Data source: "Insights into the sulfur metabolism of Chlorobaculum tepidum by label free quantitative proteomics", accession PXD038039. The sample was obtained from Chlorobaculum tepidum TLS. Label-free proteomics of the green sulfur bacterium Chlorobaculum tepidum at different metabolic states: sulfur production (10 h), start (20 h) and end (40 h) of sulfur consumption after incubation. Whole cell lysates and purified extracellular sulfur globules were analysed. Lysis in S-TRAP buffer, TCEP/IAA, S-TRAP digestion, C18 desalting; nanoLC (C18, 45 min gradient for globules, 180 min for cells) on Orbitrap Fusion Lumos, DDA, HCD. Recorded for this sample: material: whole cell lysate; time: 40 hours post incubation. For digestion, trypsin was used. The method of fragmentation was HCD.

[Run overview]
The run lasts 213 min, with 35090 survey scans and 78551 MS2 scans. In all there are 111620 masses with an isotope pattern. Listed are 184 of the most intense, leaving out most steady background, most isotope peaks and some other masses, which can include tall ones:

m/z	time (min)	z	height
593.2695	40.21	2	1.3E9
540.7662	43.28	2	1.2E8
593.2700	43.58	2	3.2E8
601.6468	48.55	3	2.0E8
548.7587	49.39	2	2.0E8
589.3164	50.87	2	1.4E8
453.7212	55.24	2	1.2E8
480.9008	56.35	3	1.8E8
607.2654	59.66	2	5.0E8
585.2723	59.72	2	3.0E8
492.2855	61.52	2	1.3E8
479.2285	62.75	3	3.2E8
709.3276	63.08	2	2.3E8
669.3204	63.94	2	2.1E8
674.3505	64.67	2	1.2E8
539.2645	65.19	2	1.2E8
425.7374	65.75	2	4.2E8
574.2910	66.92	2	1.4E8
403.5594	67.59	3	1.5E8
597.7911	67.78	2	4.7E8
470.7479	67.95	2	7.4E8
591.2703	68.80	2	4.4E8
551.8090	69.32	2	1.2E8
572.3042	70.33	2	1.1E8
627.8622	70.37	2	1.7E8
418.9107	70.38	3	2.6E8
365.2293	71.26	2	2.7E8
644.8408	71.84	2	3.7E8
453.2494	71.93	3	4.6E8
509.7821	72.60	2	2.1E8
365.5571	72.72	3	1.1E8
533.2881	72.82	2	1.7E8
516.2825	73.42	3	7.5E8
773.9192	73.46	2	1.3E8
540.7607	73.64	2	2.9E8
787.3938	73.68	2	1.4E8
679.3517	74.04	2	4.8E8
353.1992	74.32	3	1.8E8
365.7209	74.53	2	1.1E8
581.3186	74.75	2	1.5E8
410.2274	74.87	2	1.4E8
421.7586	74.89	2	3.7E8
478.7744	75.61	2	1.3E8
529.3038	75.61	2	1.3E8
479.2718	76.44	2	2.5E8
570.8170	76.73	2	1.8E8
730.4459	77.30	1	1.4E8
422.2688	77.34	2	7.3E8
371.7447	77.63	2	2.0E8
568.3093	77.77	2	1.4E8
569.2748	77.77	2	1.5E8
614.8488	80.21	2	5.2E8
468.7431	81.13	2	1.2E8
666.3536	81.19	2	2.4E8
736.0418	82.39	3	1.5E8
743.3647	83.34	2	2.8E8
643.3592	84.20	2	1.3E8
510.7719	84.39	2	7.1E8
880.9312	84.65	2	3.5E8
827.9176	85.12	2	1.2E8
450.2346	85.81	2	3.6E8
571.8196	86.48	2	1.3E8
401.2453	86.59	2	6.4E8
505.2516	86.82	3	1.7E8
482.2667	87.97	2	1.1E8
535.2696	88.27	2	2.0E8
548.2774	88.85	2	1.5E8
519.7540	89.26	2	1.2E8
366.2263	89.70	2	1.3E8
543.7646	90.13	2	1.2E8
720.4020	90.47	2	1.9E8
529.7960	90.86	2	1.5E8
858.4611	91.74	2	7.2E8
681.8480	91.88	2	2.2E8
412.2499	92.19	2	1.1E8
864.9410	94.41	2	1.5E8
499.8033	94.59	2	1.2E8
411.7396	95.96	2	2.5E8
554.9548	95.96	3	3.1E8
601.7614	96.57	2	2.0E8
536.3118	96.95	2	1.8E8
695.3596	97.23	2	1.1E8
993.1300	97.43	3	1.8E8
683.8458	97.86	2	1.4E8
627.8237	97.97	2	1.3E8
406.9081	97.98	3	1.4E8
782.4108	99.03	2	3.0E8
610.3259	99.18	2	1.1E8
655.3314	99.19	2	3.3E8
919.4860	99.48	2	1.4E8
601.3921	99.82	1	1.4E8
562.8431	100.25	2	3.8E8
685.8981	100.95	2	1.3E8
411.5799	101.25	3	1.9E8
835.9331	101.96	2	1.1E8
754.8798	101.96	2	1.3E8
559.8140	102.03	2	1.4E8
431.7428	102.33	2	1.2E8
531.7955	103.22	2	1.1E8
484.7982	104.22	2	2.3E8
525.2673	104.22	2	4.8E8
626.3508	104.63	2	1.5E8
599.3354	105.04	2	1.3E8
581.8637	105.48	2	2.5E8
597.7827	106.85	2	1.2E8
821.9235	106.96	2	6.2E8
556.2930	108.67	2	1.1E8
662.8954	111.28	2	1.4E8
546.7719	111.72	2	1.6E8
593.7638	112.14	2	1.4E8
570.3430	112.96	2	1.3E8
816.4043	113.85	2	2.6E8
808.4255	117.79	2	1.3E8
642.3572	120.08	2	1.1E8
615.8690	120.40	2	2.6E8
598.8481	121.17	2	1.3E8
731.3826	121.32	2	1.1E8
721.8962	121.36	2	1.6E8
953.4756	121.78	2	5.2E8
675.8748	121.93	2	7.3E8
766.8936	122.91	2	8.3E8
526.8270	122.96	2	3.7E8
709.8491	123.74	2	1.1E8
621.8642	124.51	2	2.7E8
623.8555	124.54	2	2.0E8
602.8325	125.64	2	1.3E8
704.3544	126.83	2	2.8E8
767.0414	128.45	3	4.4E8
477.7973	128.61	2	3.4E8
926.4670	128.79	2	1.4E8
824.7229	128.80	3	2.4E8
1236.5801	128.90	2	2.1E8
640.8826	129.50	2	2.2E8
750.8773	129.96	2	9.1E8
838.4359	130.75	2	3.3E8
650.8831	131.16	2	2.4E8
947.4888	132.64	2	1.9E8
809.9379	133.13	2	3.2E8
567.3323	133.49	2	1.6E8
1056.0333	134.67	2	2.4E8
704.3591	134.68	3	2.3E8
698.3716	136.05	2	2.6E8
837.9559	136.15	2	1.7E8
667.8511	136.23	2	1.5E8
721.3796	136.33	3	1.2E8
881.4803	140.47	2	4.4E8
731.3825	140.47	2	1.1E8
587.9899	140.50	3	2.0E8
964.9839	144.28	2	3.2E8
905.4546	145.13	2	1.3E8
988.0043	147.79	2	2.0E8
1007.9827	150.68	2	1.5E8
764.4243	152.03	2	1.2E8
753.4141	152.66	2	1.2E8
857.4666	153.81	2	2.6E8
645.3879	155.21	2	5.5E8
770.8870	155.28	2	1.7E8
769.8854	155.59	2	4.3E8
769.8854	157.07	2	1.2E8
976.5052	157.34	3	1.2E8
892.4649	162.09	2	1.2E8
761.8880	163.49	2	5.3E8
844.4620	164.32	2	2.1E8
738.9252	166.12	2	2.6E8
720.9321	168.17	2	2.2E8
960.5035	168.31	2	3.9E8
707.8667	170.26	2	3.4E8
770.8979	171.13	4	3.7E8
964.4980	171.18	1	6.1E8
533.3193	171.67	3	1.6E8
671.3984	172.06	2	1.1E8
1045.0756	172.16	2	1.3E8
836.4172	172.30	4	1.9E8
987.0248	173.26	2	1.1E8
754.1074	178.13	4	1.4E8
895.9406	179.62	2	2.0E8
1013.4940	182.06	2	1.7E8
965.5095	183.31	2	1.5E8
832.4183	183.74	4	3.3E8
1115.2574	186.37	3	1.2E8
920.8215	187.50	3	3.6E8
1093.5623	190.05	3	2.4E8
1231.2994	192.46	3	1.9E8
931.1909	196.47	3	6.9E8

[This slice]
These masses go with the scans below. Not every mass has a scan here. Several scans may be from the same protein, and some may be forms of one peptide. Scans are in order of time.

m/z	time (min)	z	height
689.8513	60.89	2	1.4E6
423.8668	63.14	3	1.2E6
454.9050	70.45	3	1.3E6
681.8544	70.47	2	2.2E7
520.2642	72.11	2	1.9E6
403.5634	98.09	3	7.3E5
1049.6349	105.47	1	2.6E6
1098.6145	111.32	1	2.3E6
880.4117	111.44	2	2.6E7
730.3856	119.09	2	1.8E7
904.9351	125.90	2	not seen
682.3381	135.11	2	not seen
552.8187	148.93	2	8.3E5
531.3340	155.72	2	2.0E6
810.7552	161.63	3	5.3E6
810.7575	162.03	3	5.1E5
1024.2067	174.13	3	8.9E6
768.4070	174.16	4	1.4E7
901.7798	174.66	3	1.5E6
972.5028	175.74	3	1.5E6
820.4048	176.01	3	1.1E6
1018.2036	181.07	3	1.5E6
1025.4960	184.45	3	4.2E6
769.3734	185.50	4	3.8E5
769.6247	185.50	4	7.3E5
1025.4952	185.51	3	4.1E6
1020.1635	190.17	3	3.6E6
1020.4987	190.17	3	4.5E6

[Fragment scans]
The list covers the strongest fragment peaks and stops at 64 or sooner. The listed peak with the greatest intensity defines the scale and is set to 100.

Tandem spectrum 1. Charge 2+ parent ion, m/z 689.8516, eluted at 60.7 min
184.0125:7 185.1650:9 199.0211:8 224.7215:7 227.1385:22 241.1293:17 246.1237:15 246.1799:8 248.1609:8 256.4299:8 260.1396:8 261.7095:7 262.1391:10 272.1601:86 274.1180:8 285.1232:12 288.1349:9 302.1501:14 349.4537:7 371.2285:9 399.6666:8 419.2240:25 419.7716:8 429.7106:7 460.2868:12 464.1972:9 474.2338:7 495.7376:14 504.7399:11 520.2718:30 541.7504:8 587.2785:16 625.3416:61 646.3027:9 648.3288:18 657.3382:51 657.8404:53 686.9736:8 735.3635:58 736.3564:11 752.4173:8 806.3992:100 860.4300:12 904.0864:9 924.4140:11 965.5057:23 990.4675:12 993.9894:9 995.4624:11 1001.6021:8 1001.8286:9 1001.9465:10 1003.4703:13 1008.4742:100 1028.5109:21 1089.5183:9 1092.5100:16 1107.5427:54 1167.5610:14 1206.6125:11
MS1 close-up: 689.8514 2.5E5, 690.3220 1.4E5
Assignment: TAVVW(+15.99)ASQTGNTK 0.90
Source protein: Flavodoxin (fld, Q8KBP7)
Interpreted peaks:
246.1237  int W(+15.99)A-CO
248.1609  y2
272.1601  b3
274.1180  int W(+15.99)A
302.1501  int VW(+15.99)
371.2285  b4
419.2240  y4
495.7376  y9-H2O^2+
504.7399  y9^2+
520.2718  y5
648.3288  y6
735.3635  y7
806.3992  y8
990.4675  y9-H2O
1008.4742  y9
1107.5427  y10
1206.6125  y11

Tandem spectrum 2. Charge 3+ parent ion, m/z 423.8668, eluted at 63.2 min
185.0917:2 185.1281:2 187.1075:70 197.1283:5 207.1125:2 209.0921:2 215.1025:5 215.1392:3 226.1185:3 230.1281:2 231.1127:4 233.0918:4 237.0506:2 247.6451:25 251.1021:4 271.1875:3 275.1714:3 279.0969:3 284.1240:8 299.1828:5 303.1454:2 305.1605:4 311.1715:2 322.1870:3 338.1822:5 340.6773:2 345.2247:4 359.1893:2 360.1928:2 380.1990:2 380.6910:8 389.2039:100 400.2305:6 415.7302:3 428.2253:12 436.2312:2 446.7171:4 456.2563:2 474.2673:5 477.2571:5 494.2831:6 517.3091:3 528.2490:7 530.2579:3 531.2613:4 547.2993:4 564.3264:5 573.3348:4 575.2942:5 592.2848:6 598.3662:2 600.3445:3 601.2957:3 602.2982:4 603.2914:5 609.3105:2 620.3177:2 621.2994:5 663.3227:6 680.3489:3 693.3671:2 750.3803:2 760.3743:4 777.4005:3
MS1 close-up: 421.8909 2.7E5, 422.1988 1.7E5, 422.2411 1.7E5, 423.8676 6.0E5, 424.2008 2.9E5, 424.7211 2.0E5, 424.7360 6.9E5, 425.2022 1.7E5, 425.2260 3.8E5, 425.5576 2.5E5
Assignment: DVYDPADYRR 0.99
Source protein: CAAX prenyl protease 1, putative (CT1509, Q8KCB5)
Interpreted peaks:
187.1075  a2
215.1025  b2
247.6451  y3^2+
251.1021  int YD-CO
279.0969  int YD
284.1240  int DPA
305.1605  y4^2+
340.6773  y5^2+
380.1990  y6-H2O^2+
380.6910  y6-NH3^2+
389.2039  y6^2+
446.7171  y7^2+
477.2571  y3-NH3
494.2831  y3
528.2490  y8^2+
592.2848  y4-NH3
603.2914  int PADYR
609.3105  y4
663.3227  y5-NH3
680.3489  y5
760.3743  y6-NH3
777.4005  y6

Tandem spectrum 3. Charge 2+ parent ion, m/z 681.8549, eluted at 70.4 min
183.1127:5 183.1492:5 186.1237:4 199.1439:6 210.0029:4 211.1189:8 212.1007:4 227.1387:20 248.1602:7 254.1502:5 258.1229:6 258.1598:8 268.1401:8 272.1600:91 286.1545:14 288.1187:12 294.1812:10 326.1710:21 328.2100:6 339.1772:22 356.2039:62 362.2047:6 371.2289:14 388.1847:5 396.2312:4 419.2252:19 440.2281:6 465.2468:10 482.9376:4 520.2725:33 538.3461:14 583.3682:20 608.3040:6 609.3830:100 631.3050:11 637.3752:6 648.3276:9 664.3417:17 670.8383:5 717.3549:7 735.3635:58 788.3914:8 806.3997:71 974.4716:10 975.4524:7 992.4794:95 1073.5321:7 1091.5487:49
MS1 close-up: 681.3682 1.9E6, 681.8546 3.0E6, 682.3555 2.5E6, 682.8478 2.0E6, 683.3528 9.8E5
Against scan 1, the neutral mass is about 15.99 Da lighter. The peaks in common include that scan's b3, b4, y2, y4, y5, y6, y7 and y8. Moved by the same mass: scan 1's y9 to 992.4794, y10 to 1091.5487.
Assignment: TAVVWASQTGNTK 0.99
Source protein: Flavodoxin (fld, Q8KBP7)
Interpreted peaks:
199.1439  int VV
248.1602  y2
254.1502  b3-H2O
258.1229  int WA
258.1598  int VW-CO
272.1600  b3
286.1545  int VW
362.2047  y3
371.2289  b4
388.1847  int ASQT
419.2252  y4
520.2725  y5
631.3050  y6-NH3
648.3276  y6
717.3549  y7-H2O
735.3635  y7
788.3914  y8-H2O
806.3997  y8
974.4716  y9-H2O
975.4524  y9-NH3
992.4794  y9
1073.5321  y10-H2O
1091.5487  y10

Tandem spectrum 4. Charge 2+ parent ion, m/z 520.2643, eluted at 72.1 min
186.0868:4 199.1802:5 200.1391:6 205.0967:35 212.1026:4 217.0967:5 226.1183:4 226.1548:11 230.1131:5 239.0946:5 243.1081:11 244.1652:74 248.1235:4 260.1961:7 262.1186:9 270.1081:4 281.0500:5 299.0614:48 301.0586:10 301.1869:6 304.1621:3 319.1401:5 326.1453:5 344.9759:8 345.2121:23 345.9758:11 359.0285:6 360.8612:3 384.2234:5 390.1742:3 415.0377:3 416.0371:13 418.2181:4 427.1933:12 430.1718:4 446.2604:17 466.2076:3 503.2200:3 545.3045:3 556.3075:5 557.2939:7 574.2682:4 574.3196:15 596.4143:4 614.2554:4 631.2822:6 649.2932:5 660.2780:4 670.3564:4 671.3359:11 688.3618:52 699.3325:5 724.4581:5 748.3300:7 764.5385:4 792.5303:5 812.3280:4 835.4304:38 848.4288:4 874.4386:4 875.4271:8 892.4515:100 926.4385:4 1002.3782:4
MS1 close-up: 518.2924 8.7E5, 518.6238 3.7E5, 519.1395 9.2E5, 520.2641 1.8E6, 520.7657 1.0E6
Assignment: FGFNQTTPK 0.99
Source protein: CAAX prenyl protease 1, putative (CT1509, Q8KCB5)
Interpreted peaks:
205.0967  b2
212.1026  int QT-H2O
226.1548  y2-H2O
230.1131  int QT
243.1081  int NQ
244.1652  y2
262.1186  int FN
319.1401  int GFN
345.2121  y3
390.1742  int FNQ
418.2181  y7^2+
446.2604  y4
466.2076  b4
556.3075  y5-H2O
557.2939  y5-NH3
574.3196  y5
670.3564  y6-H2O
671.3359  y6-NH3
688.3618  y6
835.4304  y7
874.4386  y8-H2O
875.4271  y8-NH3
892.4515  y8

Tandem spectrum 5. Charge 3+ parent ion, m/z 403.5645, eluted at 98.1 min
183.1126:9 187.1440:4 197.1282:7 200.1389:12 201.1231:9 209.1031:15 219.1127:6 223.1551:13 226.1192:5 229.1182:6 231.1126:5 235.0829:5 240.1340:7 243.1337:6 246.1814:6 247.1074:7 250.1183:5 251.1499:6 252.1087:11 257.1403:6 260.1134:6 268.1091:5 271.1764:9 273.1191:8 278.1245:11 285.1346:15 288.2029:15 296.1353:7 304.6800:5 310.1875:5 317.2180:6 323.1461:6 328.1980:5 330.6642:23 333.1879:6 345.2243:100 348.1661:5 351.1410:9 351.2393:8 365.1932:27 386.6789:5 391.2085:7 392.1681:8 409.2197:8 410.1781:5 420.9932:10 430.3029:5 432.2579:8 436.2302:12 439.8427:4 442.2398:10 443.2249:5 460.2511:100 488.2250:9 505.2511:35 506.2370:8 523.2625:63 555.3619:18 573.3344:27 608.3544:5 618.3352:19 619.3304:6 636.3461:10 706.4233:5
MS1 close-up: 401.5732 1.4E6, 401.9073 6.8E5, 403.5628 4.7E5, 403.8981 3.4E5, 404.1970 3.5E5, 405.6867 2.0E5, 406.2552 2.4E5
Assignment: LNHASIIDGLR 0.99
Source protein: 8-amino-7-oxononanoate synthase (bioF-2, Q8KGB7)
Interpreted peaks:
183.1126  int SI-H2O
200.1389  a2
201.1231  int SI
209.1031  int HA
229.1182  int ID
252.1087  int NH
271.1764  y2-NH3
278.1245  int HAS-H2O
288.2029  y2
296.1353  int HAS
323.1461  int NHA
328.1980  y3-NH3
345.2243  y3
348.1661  b3-NH3
365.1932  b3
409.2197  int HASI
410.1781  int NHAS
436.2302  b4
442.2398  y4-H2O
443.2249  y4-NH3
460.2511  y4
505.2511  b5-H2O
506.2370  b5-NH3
523.2625  b5
573.3344  y5
608.3544  a6
618.3352  b6-H2O
636.3461  b6

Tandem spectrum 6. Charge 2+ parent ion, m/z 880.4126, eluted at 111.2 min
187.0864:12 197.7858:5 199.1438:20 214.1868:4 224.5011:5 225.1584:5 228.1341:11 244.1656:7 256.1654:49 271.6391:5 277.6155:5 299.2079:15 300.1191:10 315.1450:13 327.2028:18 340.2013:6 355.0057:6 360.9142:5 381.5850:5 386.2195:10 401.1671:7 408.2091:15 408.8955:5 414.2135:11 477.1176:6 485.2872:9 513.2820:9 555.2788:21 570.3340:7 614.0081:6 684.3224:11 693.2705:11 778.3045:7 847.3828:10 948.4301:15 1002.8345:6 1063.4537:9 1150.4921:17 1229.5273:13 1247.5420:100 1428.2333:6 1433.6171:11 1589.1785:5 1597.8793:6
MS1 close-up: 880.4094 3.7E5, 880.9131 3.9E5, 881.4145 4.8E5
Assignment: VVGAWPSDTYEFSSSK 0.99
Source protein: Flavodoxin (fld, Q8KBP7)
Interpreted peaks:
199.1438  b2
228.1341  int VGA
256.1654  b3
299.2079  a4
300.1191  int PSD
315.1450  int GAW
327.2028  b4
401.1671  int PSDT
408.2091  y4
414.2135  int VGAW
485.2872  a5
513.2820  b5
555.2788  y5
684.3224  y6
693.2705  int PSDTYE
847.3828  y7
948.4301  y8
1063.4537  y9
1150.4921  y10
1229.5273  y11-H2O
1247.5420  y11
1433.6171  y12

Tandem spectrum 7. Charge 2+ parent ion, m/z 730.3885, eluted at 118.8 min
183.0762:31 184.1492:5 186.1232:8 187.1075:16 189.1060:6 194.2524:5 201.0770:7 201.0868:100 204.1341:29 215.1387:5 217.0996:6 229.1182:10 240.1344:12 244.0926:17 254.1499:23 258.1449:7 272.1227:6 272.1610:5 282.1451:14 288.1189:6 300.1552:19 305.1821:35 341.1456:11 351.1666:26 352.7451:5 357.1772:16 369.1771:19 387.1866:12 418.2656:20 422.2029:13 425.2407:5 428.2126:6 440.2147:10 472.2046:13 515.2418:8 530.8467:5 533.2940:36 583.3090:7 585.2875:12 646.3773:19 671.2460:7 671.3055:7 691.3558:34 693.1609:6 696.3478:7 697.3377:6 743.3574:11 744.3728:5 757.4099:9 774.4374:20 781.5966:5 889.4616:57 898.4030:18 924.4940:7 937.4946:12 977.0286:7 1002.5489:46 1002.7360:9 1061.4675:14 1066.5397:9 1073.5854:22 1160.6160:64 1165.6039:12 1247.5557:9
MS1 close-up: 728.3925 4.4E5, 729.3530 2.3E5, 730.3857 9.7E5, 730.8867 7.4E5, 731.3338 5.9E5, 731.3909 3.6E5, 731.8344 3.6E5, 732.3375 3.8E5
Assignment: EAVSALDQLDLTGK 0.99
Source protein: Flavodoxin (fld, Q8KBP7)
Interpreted peaks:
183.0762  b2-H2O
186.1232  y2-H2O
187.1075  y2-NH3
201.0868  b2
204.1341  y2
215.1387  int LT
229.1182  int LD
240.1344  int AVS-H2O
244.0926  int DQ
258.1449  int AVS
272.1610  a3
282.1451  b3-H2O
300.1552  b3
305.1821  y3
357.1772  int LDQ
369.1771  b4-H2O
387.1866  b4
418.2656  y4
428.2126  int ALDQ
440.2147  b5-H2O
472.2046  int DQLD
533.2940  y5
646.3773  y6
757.4099  y7-NH3
774.4374  y7
889.4616  y8
1002.5489  y9
1073.5854  y10
1160.6160  y11
Probable co-eluting peptide: VNWYSDGGFPYR, 2+, precursor 730.83. Ions: y6 696.3478, y8 898.4030, y9 1061.4675, y10 1247.5557

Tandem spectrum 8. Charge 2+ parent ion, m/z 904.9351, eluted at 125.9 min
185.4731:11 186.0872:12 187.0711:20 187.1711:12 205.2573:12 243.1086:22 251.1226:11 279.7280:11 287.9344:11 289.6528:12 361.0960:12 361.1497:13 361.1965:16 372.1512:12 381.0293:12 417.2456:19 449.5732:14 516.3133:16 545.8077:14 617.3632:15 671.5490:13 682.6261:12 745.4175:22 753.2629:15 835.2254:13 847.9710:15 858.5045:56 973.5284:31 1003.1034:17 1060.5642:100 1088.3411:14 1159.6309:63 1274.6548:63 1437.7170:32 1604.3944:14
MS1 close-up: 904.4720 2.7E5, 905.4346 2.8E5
Assignment: ADGQYDVSDIQTVLER 0.99
Source protein: RNA polymerase sigma-70 factor, ECF subfamily (CT0502, Q8KF30)
Interpreted peaks:
186.0872  int GQ
187.0711  b2
372.1512  b4
417.2456  y3
516.3133  y4
617.3632  y5
745.4175  y6
858.5045  y7
973.5284  y8
1060.5642  y9
1159.6309  y10
1274.6548  y11
1437.7170  y12

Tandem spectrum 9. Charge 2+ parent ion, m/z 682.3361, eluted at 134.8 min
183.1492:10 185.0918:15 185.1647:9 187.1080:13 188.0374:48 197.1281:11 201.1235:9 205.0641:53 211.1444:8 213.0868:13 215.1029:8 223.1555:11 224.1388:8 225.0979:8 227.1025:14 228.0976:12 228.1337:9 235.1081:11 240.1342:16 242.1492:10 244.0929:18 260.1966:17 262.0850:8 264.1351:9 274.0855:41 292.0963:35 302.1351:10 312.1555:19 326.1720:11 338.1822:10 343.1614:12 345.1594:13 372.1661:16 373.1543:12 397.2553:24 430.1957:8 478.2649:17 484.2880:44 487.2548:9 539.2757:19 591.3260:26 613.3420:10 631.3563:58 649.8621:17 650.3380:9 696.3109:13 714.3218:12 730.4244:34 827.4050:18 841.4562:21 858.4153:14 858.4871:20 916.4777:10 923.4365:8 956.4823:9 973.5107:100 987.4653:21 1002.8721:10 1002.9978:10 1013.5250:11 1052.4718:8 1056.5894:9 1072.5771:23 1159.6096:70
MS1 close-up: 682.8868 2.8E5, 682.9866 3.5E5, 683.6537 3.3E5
Assignment: unidentified

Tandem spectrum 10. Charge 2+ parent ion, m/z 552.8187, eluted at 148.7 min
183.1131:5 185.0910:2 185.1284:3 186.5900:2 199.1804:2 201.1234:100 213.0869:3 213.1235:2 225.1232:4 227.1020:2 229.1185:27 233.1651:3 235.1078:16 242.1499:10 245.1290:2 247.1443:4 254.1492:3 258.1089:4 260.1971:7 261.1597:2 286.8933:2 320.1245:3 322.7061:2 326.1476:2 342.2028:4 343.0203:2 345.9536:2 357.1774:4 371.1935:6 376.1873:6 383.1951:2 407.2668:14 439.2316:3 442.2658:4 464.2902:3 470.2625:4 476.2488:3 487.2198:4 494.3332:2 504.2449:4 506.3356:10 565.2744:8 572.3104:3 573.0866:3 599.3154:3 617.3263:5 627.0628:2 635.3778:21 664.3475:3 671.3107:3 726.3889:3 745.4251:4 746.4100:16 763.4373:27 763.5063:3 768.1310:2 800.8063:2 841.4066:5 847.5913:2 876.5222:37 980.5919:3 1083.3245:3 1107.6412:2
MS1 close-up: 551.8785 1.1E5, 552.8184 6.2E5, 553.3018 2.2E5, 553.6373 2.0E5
Assignment: DILQEVFIK 0.99
Source protein: RNA polymerase sigma-70 factor, ECF subfamily (CT0502, Q8KF30)
Interpreted peaks:
201.1234  a2
229.1185  b2
233.1651  int FI-CO
242.1499  int LQ
247.1443  int VF
258.1089  int QE
260.1971  y2
261.1597  int FI
342.2028  b3
357.1774  int QEV
371.1935  int LQE
376.1873  int EVF
407.2668  y3
442.2658  a4
470.2625  b4
504.2449  int QEVF
506.3356  y4
635.3778  y5
745.4251  y6-H2O
746.4100  y6-NH3
763.4373  y6
876.5222  y7

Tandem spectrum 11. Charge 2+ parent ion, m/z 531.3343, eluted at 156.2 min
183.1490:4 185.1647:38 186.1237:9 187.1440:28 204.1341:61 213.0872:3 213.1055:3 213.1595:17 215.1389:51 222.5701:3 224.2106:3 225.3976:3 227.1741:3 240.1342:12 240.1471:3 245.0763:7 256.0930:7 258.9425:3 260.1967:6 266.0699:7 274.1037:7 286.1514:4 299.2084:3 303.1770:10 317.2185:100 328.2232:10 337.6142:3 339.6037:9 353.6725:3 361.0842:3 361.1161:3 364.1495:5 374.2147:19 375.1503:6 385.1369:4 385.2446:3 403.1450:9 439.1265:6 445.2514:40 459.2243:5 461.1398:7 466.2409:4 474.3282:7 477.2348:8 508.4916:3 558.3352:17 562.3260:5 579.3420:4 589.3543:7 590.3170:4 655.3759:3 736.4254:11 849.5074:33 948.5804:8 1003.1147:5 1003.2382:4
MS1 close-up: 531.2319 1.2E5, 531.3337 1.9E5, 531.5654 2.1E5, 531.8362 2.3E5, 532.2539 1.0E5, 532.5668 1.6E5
Assignment: IVLFDTLIK 0.99
Source protein: CAAX prenyl protease 1, putative (CT1509, Q8KCB5)
Interpreted peaks:
185.1647  a2
213.1595  b2
260.1967  y2
474.3282  y4
589.3543  y5
736.4254  y6
849.5074  y7
948.5804  y8

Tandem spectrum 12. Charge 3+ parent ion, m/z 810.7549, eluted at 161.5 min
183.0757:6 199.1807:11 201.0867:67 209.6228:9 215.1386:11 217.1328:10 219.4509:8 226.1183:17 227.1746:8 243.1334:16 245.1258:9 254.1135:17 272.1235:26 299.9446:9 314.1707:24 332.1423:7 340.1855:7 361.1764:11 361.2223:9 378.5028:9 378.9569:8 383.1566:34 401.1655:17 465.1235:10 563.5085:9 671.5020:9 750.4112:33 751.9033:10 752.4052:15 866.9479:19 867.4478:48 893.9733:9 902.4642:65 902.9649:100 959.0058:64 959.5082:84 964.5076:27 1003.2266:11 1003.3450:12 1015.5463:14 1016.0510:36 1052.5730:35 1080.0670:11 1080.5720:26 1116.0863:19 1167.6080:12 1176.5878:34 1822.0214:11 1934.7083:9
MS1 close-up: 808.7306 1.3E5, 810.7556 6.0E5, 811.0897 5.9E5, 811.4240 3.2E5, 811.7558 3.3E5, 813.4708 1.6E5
Assignment: EAAELIATEIGRPDVDLFEVSR 0.99
Source protein: Flavodoxin (fld, Q8KBP7)
Interpreted peaks:
183.0757  b2-H2O
199.1807  int LI-CO
201.0867  b2
215.1386  int EL-CO
227.1746  int LI
243.1334  int EL
245.1258  y2-NH3
254.1135  b3-H2O
272.1235  b3
314.1707  int AEL
361.2223  y3
383.1566  b4-H2O
401.1655  b4
750.4112  y6
751.9033  y13^2+
752.4052  y13^2+ iso1
866.9479  y15^2+
902.4642  y16^2+
902.9649  y16^2+ iso1
959.0058  y17^2+
959.5082  y17^2+ iso1
964.5076  y8
1015.5463  y18^2+
1080.0670  y19^2+
1080.5720  y19^2+ iso1
1176.5878  y10

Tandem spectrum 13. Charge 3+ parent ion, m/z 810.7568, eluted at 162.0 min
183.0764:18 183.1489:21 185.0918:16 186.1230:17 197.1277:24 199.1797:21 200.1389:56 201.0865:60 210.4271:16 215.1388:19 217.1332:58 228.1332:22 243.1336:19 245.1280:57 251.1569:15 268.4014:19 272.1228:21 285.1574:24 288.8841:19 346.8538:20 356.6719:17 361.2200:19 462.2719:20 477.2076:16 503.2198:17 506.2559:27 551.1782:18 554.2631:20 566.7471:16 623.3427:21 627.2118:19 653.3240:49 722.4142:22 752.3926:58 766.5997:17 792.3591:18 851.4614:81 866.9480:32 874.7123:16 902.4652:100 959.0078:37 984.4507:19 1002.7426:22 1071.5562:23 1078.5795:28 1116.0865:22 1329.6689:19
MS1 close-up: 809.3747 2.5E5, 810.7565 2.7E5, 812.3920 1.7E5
The same precursor as scan 12. Shared peaks include that scan's b2, b3, y3, y15^2+, y16^2+ and y17^2+.
Assignment: EAAELIATEIGRPDVDLFEVSR 0.90
Source protein: Flavodoxin (fld, Q8KBP7)
Interpreted peaks:
183.0764  b2-H2O
201.0865  b2
245.1280  y2-NH3
272.1228  b3
361.2200  y3
866.9480  y15^2+
902.4652  y16^2+
959.0078  y17^2+
1071.5562  y19-NH3^2+

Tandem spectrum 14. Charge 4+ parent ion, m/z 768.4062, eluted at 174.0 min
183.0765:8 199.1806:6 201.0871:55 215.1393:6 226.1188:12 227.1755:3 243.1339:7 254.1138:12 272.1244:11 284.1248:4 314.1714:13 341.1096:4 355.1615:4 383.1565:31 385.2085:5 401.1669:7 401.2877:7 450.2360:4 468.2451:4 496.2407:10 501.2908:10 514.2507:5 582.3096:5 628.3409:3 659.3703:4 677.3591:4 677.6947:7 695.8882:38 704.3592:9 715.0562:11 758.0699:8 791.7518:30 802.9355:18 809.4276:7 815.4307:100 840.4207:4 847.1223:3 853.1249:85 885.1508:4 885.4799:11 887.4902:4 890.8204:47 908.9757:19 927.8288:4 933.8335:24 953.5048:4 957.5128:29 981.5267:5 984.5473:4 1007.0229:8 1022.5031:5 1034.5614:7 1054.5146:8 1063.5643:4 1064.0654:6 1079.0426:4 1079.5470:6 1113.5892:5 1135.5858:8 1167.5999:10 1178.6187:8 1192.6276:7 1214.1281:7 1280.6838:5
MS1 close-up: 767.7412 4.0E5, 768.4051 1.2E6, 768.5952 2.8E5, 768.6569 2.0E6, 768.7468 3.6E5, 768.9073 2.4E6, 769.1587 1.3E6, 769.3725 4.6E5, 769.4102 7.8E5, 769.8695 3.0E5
Compared with scan 12, this peptide measures about 640.35 Da heavier. Recurring here: that scan's b2, b3 and b4.
Assignment: EAAELIATEIGRPDVDLFEVSREELLR 0.99
Source protein: Flavodoxin (fld, Q8KBP7)
Interpreted peaks:
183.0765  b2-H2O
199.1806  int LI-CO
201.0871  b2
215.1393  int EL-CO
227.1755  int LI
243.1339  int EL
254.1138  b3-H2O
272.1244  b3
314.1714  int AEL
383.1565  b4-H2O
385.2085  int AAEL
401.1669  b4
401.2877  y3
496.2407  b5-H2O
501.2908  y8^2+
514.2507  b5
659.3703  y5
677.3591  y17^3+
677.6947  y17^3+ iso1
695.8882  y11^2+
715.0562  y18^3+
758.0699  y19^3+
791.7518  y20^3+
802.9355  y13^2+
815.4307  y21^3+
853.1249  y22^3+
885.4799  y7-NH3
890.8204  y23^3+
908.9757  y15^2+
933.8335  y24^3+
957.5128  y25^3+
984.5473  y8-NH3
1007.0229  y17-NH3^2+
1063.5643  y18-NH3^2+
1064.0654  y18-NH3^2+ iso1
1113.5892  y9-NH3
1178.6187  y20-NH3^2+
1214.1281  y21-NH3^2+

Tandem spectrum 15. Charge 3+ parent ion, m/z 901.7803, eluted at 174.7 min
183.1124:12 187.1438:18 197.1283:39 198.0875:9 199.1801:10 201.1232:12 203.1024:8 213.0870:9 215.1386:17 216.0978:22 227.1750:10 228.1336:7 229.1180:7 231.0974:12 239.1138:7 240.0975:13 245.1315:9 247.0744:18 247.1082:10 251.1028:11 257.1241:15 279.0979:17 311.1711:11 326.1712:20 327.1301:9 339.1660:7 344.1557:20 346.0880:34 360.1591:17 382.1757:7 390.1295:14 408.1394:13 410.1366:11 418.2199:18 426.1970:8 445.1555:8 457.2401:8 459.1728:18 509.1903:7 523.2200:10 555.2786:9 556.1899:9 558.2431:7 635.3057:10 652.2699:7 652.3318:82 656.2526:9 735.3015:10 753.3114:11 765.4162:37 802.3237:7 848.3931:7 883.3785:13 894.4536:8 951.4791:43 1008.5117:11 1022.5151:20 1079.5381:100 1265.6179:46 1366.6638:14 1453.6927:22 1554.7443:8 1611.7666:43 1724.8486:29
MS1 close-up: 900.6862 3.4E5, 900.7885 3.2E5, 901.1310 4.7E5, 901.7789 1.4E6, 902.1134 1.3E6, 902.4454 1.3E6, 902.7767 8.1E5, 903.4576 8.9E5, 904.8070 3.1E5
Assignment: LTEYDMLIIGTSTWGAGELPHGWR 0.99
Source protein: Flavodoxin (fld, Q8KBP7)
Interpreted peaks:
187.1438  a2
197.1283  b2-H2O
199.1801  int LI-CO
203.1024  int TE-CO
213.0870  int TE-H2O
215.1386  b2
227.1750  int LI
231.0974  int TE
245.1315  int ML
247.0744  int DM
251.1028  int YD-CO
279.0979  int YD
326.1712  b3-H2O
360.1591  int DML
390.1295  int EYD-H2O
408.1394  int EYD
410.1366  int YDM
418.2199  y3
509.1903  int TEYD
523.2200  int YDML
555.2786  y4
635.3057  y5-NH3
652.3318  y5
735.3015  b6-H2O
753.3114  b6
765.4162  y6
848.3931  b7-H2O
894.4536  y7
951.4791  y8
1022.5151  y9
1079.5381  y10
1265.6179  y11
1366.6638  y12
1453.6927  y13
1554.7443  y14
1611.7666  y15
1724.8486  y16

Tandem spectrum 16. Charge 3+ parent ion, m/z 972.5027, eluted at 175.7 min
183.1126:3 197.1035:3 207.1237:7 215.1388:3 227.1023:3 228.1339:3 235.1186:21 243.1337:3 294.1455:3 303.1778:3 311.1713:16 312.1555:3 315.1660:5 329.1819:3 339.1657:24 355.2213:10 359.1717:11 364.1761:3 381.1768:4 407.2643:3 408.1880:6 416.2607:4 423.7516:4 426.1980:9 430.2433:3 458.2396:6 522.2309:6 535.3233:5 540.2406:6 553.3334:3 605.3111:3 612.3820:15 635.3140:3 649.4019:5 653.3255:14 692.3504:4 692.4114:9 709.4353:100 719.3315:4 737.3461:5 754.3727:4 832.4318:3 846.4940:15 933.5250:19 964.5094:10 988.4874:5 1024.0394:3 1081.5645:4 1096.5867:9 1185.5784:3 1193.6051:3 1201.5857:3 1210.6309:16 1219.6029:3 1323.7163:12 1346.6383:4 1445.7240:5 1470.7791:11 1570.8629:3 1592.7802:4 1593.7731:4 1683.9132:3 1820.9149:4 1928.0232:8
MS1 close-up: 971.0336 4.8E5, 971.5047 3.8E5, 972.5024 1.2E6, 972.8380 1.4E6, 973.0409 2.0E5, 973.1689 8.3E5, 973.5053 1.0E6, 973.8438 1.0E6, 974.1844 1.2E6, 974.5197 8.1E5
Assignment: (-17.03)-QNLSNLTPHPFNVFLNYSHPPVLQR 0.99
Source protein: CAAX prenyl protease 1, putative (CT1509, Q8KCB5)
Interpreted peaks:
207.1237  int PH-CO
215.1388  int LT
228.1339  int NL
235.1186  int PH
303.1778  y2
311.1713  a3
315.1660  int NLS
329.1819  int NLT
339.1657  b3
355.2213  y6^2+
359.1717  int PFN
407.2643  int PPVL
408.1880  b4-H2O
416.2607  y3
423.7516  y7^2+
426.1980  b4
458.2396  int PFNV
522.2309  b5-H2O
535.3233  int PPVLQ
540.2406  b5
605.3111  int PFNVF
612.3820  y5
635.3140  b6-H2O
653.3255  b6
692.3504  int PHPFNV
692.4114  y6-NH3
709.4353  y6
737.3461  b7-NH3
754.3727  b7
846.4940  y7
933.5250  y8
964.5094  y16^2+
988.4874  b9
1024.0394  y17-H2O^2+
1081.5645  y18^2+
1096.5867  y9
1193.6051  y10-NH3
1210.6309  y10
1323.7163  y11
1346.6383  b12
1445.7240  b13
1470.7791  y12
1592.7802  b14
1593.7731  b14 iso1
1928.0232  y16

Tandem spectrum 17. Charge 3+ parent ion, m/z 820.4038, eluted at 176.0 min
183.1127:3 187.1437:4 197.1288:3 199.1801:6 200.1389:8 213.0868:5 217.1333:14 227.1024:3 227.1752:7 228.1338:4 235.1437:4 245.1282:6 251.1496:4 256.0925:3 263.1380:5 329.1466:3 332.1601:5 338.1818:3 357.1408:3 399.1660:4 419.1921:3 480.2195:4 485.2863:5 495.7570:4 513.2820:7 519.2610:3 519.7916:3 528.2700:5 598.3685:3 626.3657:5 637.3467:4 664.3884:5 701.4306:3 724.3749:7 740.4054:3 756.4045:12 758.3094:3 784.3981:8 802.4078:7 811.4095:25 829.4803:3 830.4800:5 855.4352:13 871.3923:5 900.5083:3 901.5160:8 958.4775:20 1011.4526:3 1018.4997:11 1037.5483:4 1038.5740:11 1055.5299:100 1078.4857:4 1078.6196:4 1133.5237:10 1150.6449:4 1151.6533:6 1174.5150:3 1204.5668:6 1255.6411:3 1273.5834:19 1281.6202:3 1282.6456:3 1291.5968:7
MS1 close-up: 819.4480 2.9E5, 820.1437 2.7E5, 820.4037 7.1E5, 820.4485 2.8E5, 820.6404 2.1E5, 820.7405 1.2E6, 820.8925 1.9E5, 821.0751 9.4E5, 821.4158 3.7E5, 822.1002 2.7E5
Assignment: VYLHLNDYDASLPFSSWIYR 0.99
Source protein: RNA polymerase sigma-70 factor, ECF subfamily (CT0502, Q8KF30)
Interpreted peaks:
200.1389  int LN-CO
228.1338  int LN
235.1437  a2
245.1282  b2-H2O
251.1496  int LH
263.1380  b2
332.1601  int PFS
338.1818  y2
419.1921  int PFSS
480.2195  int HLND
485.2863  a4
513.2820  b4
519.2610  y8-H2O^2+
528.2700  y8^2+
598.3685  a5
626.3657  b5
637.3467  y4
724.3749  y5
740.4054  b6
811.4095  y6
855.4352  b7
958.4775  y7
1018.4997  b8
1055.5299  y8
1133.5237  b9
1204.5668  b10
1255.6411  y10
1273.5834  b11-H2O
1291.5968  b11

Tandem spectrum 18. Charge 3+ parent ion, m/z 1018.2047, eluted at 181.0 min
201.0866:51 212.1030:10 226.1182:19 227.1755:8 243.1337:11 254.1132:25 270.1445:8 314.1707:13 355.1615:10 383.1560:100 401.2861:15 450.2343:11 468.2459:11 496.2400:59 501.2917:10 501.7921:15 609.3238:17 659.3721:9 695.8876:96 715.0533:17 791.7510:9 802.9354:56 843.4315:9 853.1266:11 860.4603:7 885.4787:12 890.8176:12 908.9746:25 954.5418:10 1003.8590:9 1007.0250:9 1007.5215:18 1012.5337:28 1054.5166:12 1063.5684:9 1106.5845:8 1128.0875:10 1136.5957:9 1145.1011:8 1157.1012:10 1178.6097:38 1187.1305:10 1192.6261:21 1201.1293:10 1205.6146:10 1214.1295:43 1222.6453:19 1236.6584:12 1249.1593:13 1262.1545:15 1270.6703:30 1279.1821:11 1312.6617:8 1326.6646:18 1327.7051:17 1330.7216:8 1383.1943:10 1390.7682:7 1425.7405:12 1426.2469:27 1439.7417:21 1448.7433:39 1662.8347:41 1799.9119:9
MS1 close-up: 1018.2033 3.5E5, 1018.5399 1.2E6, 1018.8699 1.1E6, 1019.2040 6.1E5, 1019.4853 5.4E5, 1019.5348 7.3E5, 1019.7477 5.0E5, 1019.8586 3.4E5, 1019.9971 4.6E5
Relative to scan 14, the neutral mass is about 18.00 Da lighter. Recurring here: scan 14's y3, y5, y8^2+, y11^2+, y13^2+ and y15^2+. Moved by the same mass: that scan's b3 to 254.1132, b4 to 383.1560, b5 to 496.2400.
Assignment: (-18.01)-EAAELIATEIGRPDVDLFEVSREELLR 0.60
Source protein: Flavodoxin (fld, Q8KBP7), if the peptide is right
Interpreted peaks:
201.0866  int AE
226.1182  a3
227.1755  int LI
243.1337  int EL
254.1132  b3
314.1707  int AEL
355.1615  a4
383.1560  b4
401.2861  y3
468.2459  a5
496.2400  b5
501.2917  y8^2+
609.3238  b6
659.3721  y5
695.8876  y11^2+
802.9354  y13^2+
885.4787  y7-NH3
908.9746  y15^2+
1007.0250  y17-NH3^2+
1007.5215  y17-NH3^2+ iso1
1012.5337  prec-NH3^3+
1063.5684  y18-NH3^2+
1128.0875  y19-NH3^2+
1136.5957  y19^2+
1178.6097  y20-NH3^2+
1187.1305  y20^2+
1214.1295  y21-NH3^2+
1222.6453  y21^2+
1236.6584  b12
1270.6703  y22-NH3^2+
1279.1821  y22^2+
1326.6646  b24^2+
1383.1943  b25^2+
1390.7682  y11
1439.7417  b26^2+
1448.7433  b14
1662.8347  b16
1799.9119  y15-NH3

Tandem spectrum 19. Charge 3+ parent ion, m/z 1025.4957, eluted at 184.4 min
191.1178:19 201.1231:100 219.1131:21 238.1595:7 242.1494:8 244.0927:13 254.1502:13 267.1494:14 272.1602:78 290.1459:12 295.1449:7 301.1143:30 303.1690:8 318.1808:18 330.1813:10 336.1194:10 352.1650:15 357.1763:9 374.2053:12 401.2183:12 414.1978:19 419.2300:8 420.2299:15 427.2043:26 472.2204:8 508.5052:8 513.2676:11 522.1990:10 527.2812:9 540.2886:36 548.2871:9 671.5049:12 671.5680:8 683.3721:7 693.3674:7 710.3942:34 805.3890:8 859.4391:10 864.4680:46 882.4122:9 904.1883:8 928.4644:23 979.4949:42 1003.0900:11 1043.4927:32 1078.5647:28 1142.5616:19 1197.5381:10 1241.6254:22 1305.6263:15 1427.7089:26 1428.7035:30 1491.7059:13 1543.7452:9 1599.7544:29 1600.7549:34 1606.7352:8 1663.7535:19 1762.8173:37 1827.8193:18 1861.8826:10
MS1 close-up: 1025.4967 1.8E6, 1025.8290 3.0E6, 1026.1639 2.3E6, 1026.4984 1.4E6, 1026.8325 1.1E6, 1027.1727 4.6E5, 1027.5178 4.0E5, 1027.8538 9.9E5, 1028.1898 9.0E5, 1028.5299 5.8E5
Assignment: TVAFFGLGDQLVYGDWYVDAM(+15.99)GILHDR 0.99
Source protein: Flavodoxin (fld, Q8KBP7)
Interpreted peaks:
191.1178  int AF-CO
201.1231  b2
219.1131  int AF
242.1494  int QL
244.0927  int DQ
254.1502  b3-H2O
267.1494  int FF-CO
272.1602  b3
290.1459  y2
295.1449  int FF
301.1143  int GDQ
318.1808  y5-H2O^2+
336.1194  int YGD
352.1650  int FFG
357.1763  int DQL
401.2183  b4-H2O
414.1978  int LGDQ
419.2300  b4
427.2043  y3
522.1990  int YGDW
540.2886  y4
548.2871  b5-H2O
693.3674  y6-NH3
710.3942  y6
864.4680  y8-CH4SO
928.4644  y8
979.4949  y9-CH4SO
1043.4927  y9
1078.5647  y10-CH4SO
1142.5616  y10
1241.6254  y11-CH4SO
1305.6263  y11
1427.7089  y12-CH4SO
1428.7035  y12-CH4SO iso1
1491.7059  y12
1599.7544  y14-CH4SO
1600.7549  y14-CH4SO iso1
1606.7352  y13
1663.7535  y14
1762.8173  y15-CH4SO
1861.8826  y16-CH4SO

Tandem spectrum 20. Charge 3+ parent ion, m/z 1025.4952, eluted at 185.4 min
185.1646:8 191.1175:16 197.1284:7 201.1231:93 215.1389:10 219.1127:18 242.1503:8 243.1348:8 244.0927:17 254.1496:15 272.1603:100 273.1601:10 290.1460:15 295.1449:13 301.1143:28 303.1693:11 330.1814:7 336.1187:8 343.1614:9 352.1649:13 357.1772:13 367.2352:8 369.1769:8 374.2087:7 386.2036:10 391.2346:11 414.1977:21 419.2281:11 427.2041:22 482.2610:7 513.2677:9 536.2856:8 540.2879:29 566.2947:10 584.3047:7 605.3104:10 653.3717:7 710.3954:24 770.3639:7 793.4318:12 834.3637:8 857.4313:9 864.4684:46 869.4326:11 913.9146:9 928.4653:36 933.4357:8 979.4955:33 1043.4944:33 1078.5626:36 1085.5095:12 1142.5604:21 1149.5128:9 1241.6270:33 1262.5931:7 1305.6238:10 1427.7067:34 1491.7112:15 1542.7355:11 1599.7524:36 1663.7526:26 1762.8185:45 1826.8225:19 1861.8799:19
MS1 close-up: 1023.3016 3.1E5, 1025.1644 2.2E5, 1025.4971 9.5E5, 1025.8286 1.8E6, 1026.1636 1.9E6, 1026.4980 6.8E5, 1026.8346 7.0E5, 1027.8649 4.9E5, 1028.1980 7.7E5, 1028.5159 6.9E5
Same precursor as scan 19. Recurring here: scan 19's y4, y6, y8, y9, y10, y11, y12 and y14.
Assignment: TVAFFGLGDQLVYGDWYVDAM(+15.99)GILHDR 0.99
Source protein: Flavodoxin (fld, Q8KBP7)
Interpreted peaks:
191.1175  int AF-CO
201.1231  b2
219.1127  int AF
242.1503  int QL
244.0927  int DQ
254.1496  b3-H2O
272.1603  b3
290.1460  y2
295.1449  int FF
301.1143  int GDQ
336.1187  int YGD
343.1614  int GLGD
352.1649  int FFG
357.1772  int DQL
391.2346  a4
414.1977  int LGDQ
419.2281  b4
427.2041  y3
540.2879  y4
566.2947  b5
605.3104  b6-H2O
653.3717  y5
710.3954  y6
793.4318  y7-CH4SO
857.4313  y7
864.4684  y8-CH4SO
913.9146  y15^2+
928.4653  y8
979.4955  y9-CH4SO
1043.4944  y9
1078.5626  y10-CH4SO
1142.5604  y10
1241.6270  y11-CH4SO
1305.6238  y11
1427.7067  y12-CH4SO
1491.7112  y12
1542.7355  y13-CH4SO
1599.7524  y14-CH4SO
1663.7526  y14
1762.8185  y15-CH4SO
1826.8225  y15
1861.8799  y16-CH4SO

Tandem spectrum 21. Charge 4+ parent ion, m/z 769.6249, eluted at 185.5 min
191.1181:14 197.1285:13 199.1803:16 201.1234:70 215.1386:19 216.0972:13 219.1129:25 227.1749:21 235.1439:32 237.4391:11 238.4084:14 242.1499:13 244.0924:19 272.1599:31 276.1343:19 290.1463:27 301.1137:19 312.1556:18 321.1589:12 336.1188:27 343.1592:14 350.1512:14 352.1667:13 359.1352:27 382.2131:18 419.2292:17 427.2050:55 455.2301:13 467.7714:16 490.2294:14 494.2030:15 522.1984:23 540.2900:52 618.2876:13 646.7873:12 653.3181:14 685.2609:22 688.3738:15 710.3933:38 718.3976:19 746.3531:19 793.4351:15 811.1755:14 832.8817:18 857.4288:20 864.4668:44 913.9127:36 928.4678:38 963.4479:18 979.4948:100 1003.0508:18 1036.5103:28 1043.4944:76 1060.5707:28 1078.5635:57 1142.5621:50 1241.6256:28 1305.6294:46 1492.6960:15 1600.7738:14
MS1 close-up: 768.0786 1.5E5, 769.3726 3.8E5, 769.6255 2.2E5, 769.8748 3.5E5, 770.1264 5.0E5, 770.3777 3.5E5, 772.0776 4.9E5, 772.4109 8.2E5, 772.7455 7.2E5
Assignment: TVAFFGLGDQLVYGDWYVDAM(+15.99)GILHDR as its M+1 isotope 0.99
Source protein: Flavodoxin (fld, Q8KBP7)
Interpreted peaks:
191.1181  int AF-CO
199.1803  int IL-CO
201.1234  b2
216.0972  int DQ-CO
219.1129  int AF
227.1749  int IL
242.1499  int QL
244.0924  int DQ
272.1599  b3
290.1463  y2
301.1137  int GDQ
336.1188  int YGD
343.1592  int GLGD
350.1512  int WY
352.1667  int FFG
359.1352  int GDW
419.2292  b4
427.2050  y3
522.1984  int YGDW
540.2900  y4
653.3181  y11^2+
710.3933  y6
718.3976  b7-H2O
746.3531  y12^2+
793.4351  y7-CH4SO
857.4288  y7
864.4668  y8-CH4SO
913.9127  y15^2+
928.4678  y8
963.4479  y16^2+
979.4948  y9-CH4SO
1036.5103  b10
1043.4944  y9
1078.5635  y10-CH4SO
1142.5621  y10
1241.6256  y11-CH4SO
1305.6294  y11

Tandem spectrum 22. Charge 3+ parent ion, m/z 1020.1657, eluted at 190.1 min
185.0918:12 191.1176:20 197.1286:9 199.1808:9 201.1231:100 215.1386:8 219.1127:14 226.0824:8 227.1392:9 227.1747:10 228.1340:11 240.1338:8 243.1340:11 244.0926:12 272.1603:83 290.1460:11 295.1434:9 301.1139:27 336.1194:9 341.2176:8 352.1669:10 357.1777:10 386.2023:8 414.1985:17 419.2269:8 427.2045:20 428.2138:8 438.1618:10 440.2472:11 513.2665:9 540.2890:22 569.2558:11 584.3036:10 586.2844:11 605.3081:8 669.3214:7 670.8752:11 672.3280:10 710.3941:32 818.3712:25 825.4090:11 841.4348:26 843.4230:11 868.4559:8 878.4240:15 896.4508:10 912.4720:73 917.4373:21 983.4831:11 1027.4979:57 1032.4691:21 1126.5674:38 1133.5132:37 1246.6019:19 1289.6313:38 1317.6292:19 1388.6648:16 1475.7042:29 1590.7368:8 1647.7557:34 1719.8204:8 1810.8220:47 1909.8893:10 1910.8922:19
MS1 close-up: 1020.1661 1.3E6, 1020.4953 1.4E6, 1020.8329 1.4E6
Against scan 20, this peptide measures about 15.99 Da lighter. Recurring here: scan 20's b2, b3, b4, y2, y3, y4 and y6. Moved by the same mass: scan 20's y7 to 841.4348, y8 to 912.4720, y9 to 1027.4979, y10 to 1126.5674, y11 to 1289.6313.
Assignment: TVAFFGLGDQLVYGDWYVDAMGILHDR 0.99
Source protein: Flavodoxin (fld, Q8KBP7)
Interpreted peaks:
191.1176  int AF-CO
199.1808  int IL-CO
201.1231  b2
219.1127  int AF
227.1747  int IL
228.1340  int GLG
244.0926  int DQ
272.1603  b3
290.1460  y2
295.1434  int FF
301.1139  int GDQ
336.1194  int YGD
341.2176  int QLV
352.1669  int FFG
357.1777  int DQL
414.1985  int LGDQ
419.2269  b4
427.2045  y3
540.2890  y4
605.3081  b6-H2O
710.3941  y6
841.4348  y7
912.4720  y8
1027.4979  y9
1126.5674  y10
1289.6313  y11
1475.7042  y12
1590.7368  y13
1647.7557  y14
1810.8220  y15
1909.8893  y16
1910.8922  y16 iso1

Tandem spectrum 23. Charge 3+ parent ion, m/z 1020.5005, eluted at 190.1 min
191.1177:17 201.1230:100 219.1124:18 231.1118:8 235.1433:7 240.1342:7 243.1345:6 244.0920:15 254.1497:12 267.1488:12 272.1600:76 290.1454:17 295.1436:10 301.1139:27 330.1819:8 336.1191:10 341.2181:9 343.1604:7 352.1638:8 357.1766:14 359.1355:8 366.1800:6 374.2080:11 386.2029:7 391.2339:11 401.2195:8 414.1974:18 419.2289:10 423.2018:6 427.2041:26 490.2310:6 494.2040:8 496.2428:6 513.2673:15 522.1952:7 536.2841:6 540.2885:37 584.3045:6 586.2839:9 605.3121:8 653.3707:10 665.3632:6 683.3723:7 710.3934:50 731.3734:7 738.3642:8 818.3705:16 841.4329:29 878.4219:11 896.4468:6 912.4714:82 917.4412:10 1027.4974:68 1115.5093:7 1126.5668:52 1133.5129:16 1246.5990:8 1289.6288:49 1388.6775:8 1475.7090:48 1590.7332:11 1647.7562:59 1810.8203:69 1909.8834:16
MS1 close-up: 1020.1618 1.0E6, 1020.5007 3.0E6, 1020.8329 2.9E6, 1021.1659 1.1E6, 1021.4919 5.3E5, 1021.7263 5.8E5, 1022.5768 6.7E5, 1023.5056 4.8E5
Assignment: TVAFFGLGDQLVYGDWYVDAMGILHDR as its M+1 isotope 0.99
Source protein: Flavodoxin (fld, Q8KBP7)
Interpreted peaks:
191.1177  int AF-CO
201.1230  b2
219.1124  int AF
244.0920  int DQ
254.1497  b3-H2O
267.1488  int FF-CO
272.1600  b3
290.1454  y2
295.1436  int FF
301.1139  int GDQ
336.1191  int YGD
341.2181  int QLV
343.1604  int GLGD
352.1638  int FFG
357.1766  int DQL
359.1355  int GDW
366.1800  int AFF
391.2339  a4
401.2195  b4-H2O
414.1974  int LGDQ
419.2289  b4
423.2018  int AFFG
427.2041  y3
522.1952  int YGDW
540.2885  y4
605.3121  b6-H2O
653.3707  y5
710.3934  y6
738.3642  y12^2+
841.4329  y7
912.4714  y8
1027.4974  y9
1126.5668  y10
1289.6288  y11
1475.7090  y12
1590.7332  y13
1647.7562  y14
1810.8203  y15
1909.8834  y16

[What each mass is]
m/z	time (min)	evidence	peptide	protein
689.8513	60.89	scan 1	TAVVW(+15.99)ASQTGNTK	fld
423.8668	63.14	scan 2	DVYDPADYRR	CAAX prenyl protease 1, putative (Q8KCB5)
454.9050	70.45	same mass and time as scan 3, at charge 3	TAVVWASQTGNTK	fld
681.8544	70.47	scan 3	TAVVWASQTGNTK	fld
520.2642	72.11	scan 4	FGFNQTTPK	CAAX prenyl protease 1, putative (Q8KCB5)
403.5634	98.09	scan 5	LNHASIIDGLR	bioF-2
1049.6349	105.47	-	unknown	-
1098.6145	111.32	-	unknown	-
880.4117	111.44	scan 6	VVGAWPSDTYEFSSSK	fld
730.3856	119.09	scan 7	EAVSALDQLDLTGK	fld
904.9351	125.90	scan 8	ADGQYDVSDIQTVLER	RNA polymerase sigma-70 factor, ECF subfamily (Q8KF30)
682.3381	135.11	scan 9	unknown	-
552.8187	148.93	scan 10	DILQEVFIK	RNA polymerase sigma-70 factor, ECF subfamily (Q8KF30)
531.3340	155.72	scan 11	IVLFDTLIK	CAAX prenyl protease 1, putative (Q8KCB5)
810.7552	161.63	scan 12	EAAELIATEIGRPDVDLFEVSR	fld
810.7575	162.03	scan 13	EAAELIATEIGRPDVDLFEVSR	fld
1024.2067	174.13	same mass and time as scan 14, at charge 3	EAAELIATEIGRPDVDLFEVSREELLR	fld
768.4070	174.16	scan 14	EAAELIATEIGRPDVDLFEVSREELLR	fld
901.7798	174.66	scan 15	LTEYDMLIIGTSTWGAGELPHGWR	fld
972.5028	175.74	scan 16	(-17.03)-QNLSNLTPHPFNVFLNYSHPPVLQR	CAAX prenyl protease 1, putative (Q8KCB5)
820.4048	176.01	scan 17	VYLHLNDYDASLPFSSWIYR	RNA polymerase sigma-70 factor, ECF subfamily (Q8KF30)
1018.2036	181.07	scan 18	(-18.01)-EAAELIATEIGRPDVDLFEVSREELLR (uncertain)	fld, if the peptide is right
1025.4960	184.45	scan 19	TVAFFGLGDQLVYGDWYVDAM(+15.99)GILHDR	fld
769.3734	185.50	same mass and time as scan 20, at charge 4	TVAFFGLGDQLVYGDWYVDAM(+15.99)GILHDR	fld
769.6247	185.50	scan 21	TVAFFGLGDQLVYGDWYVDAM(+15.99)GILHDR as its M+1 isotope	fld
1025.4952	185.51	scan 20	TVAFFGLGDQLVYGDWYVDAM(+15.99)GILHDR	fld
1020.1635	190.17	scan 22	TVAFFGLGDQLVYGDWYVDAMGILHDR	fld
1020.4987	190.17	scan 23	TVAFFGLGDQLVYGDWYVDAMGILHDR as its M+1 isotope	fld

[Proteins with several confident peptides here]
- Scans 1, 3, 6, 7, 12, 13, 14, 15, 19, 20, 21, 22 and 23: 7 peptides of Flavodoxin (fld, Q8KBP7). These scans cover residues 4-108 and 116-131 of its 168 residues. Scan 18 may belong here too.
- Scans 2, 4, 11 and 16: 4 peptides of CAAX prenyl protease 1, putative (CT1509, Q8KCB5). These scans cover residues 42-51, 131-139, 255-263 and 381-405 of its 415 residues.
- Scans 8, 10 and 17: 3 peptides of RNA polymerase sigma-70 factor, ECF subfamily (CT0502, Q8KF30). These scans cover residues 57-85 and 126-141 of its 192 residues.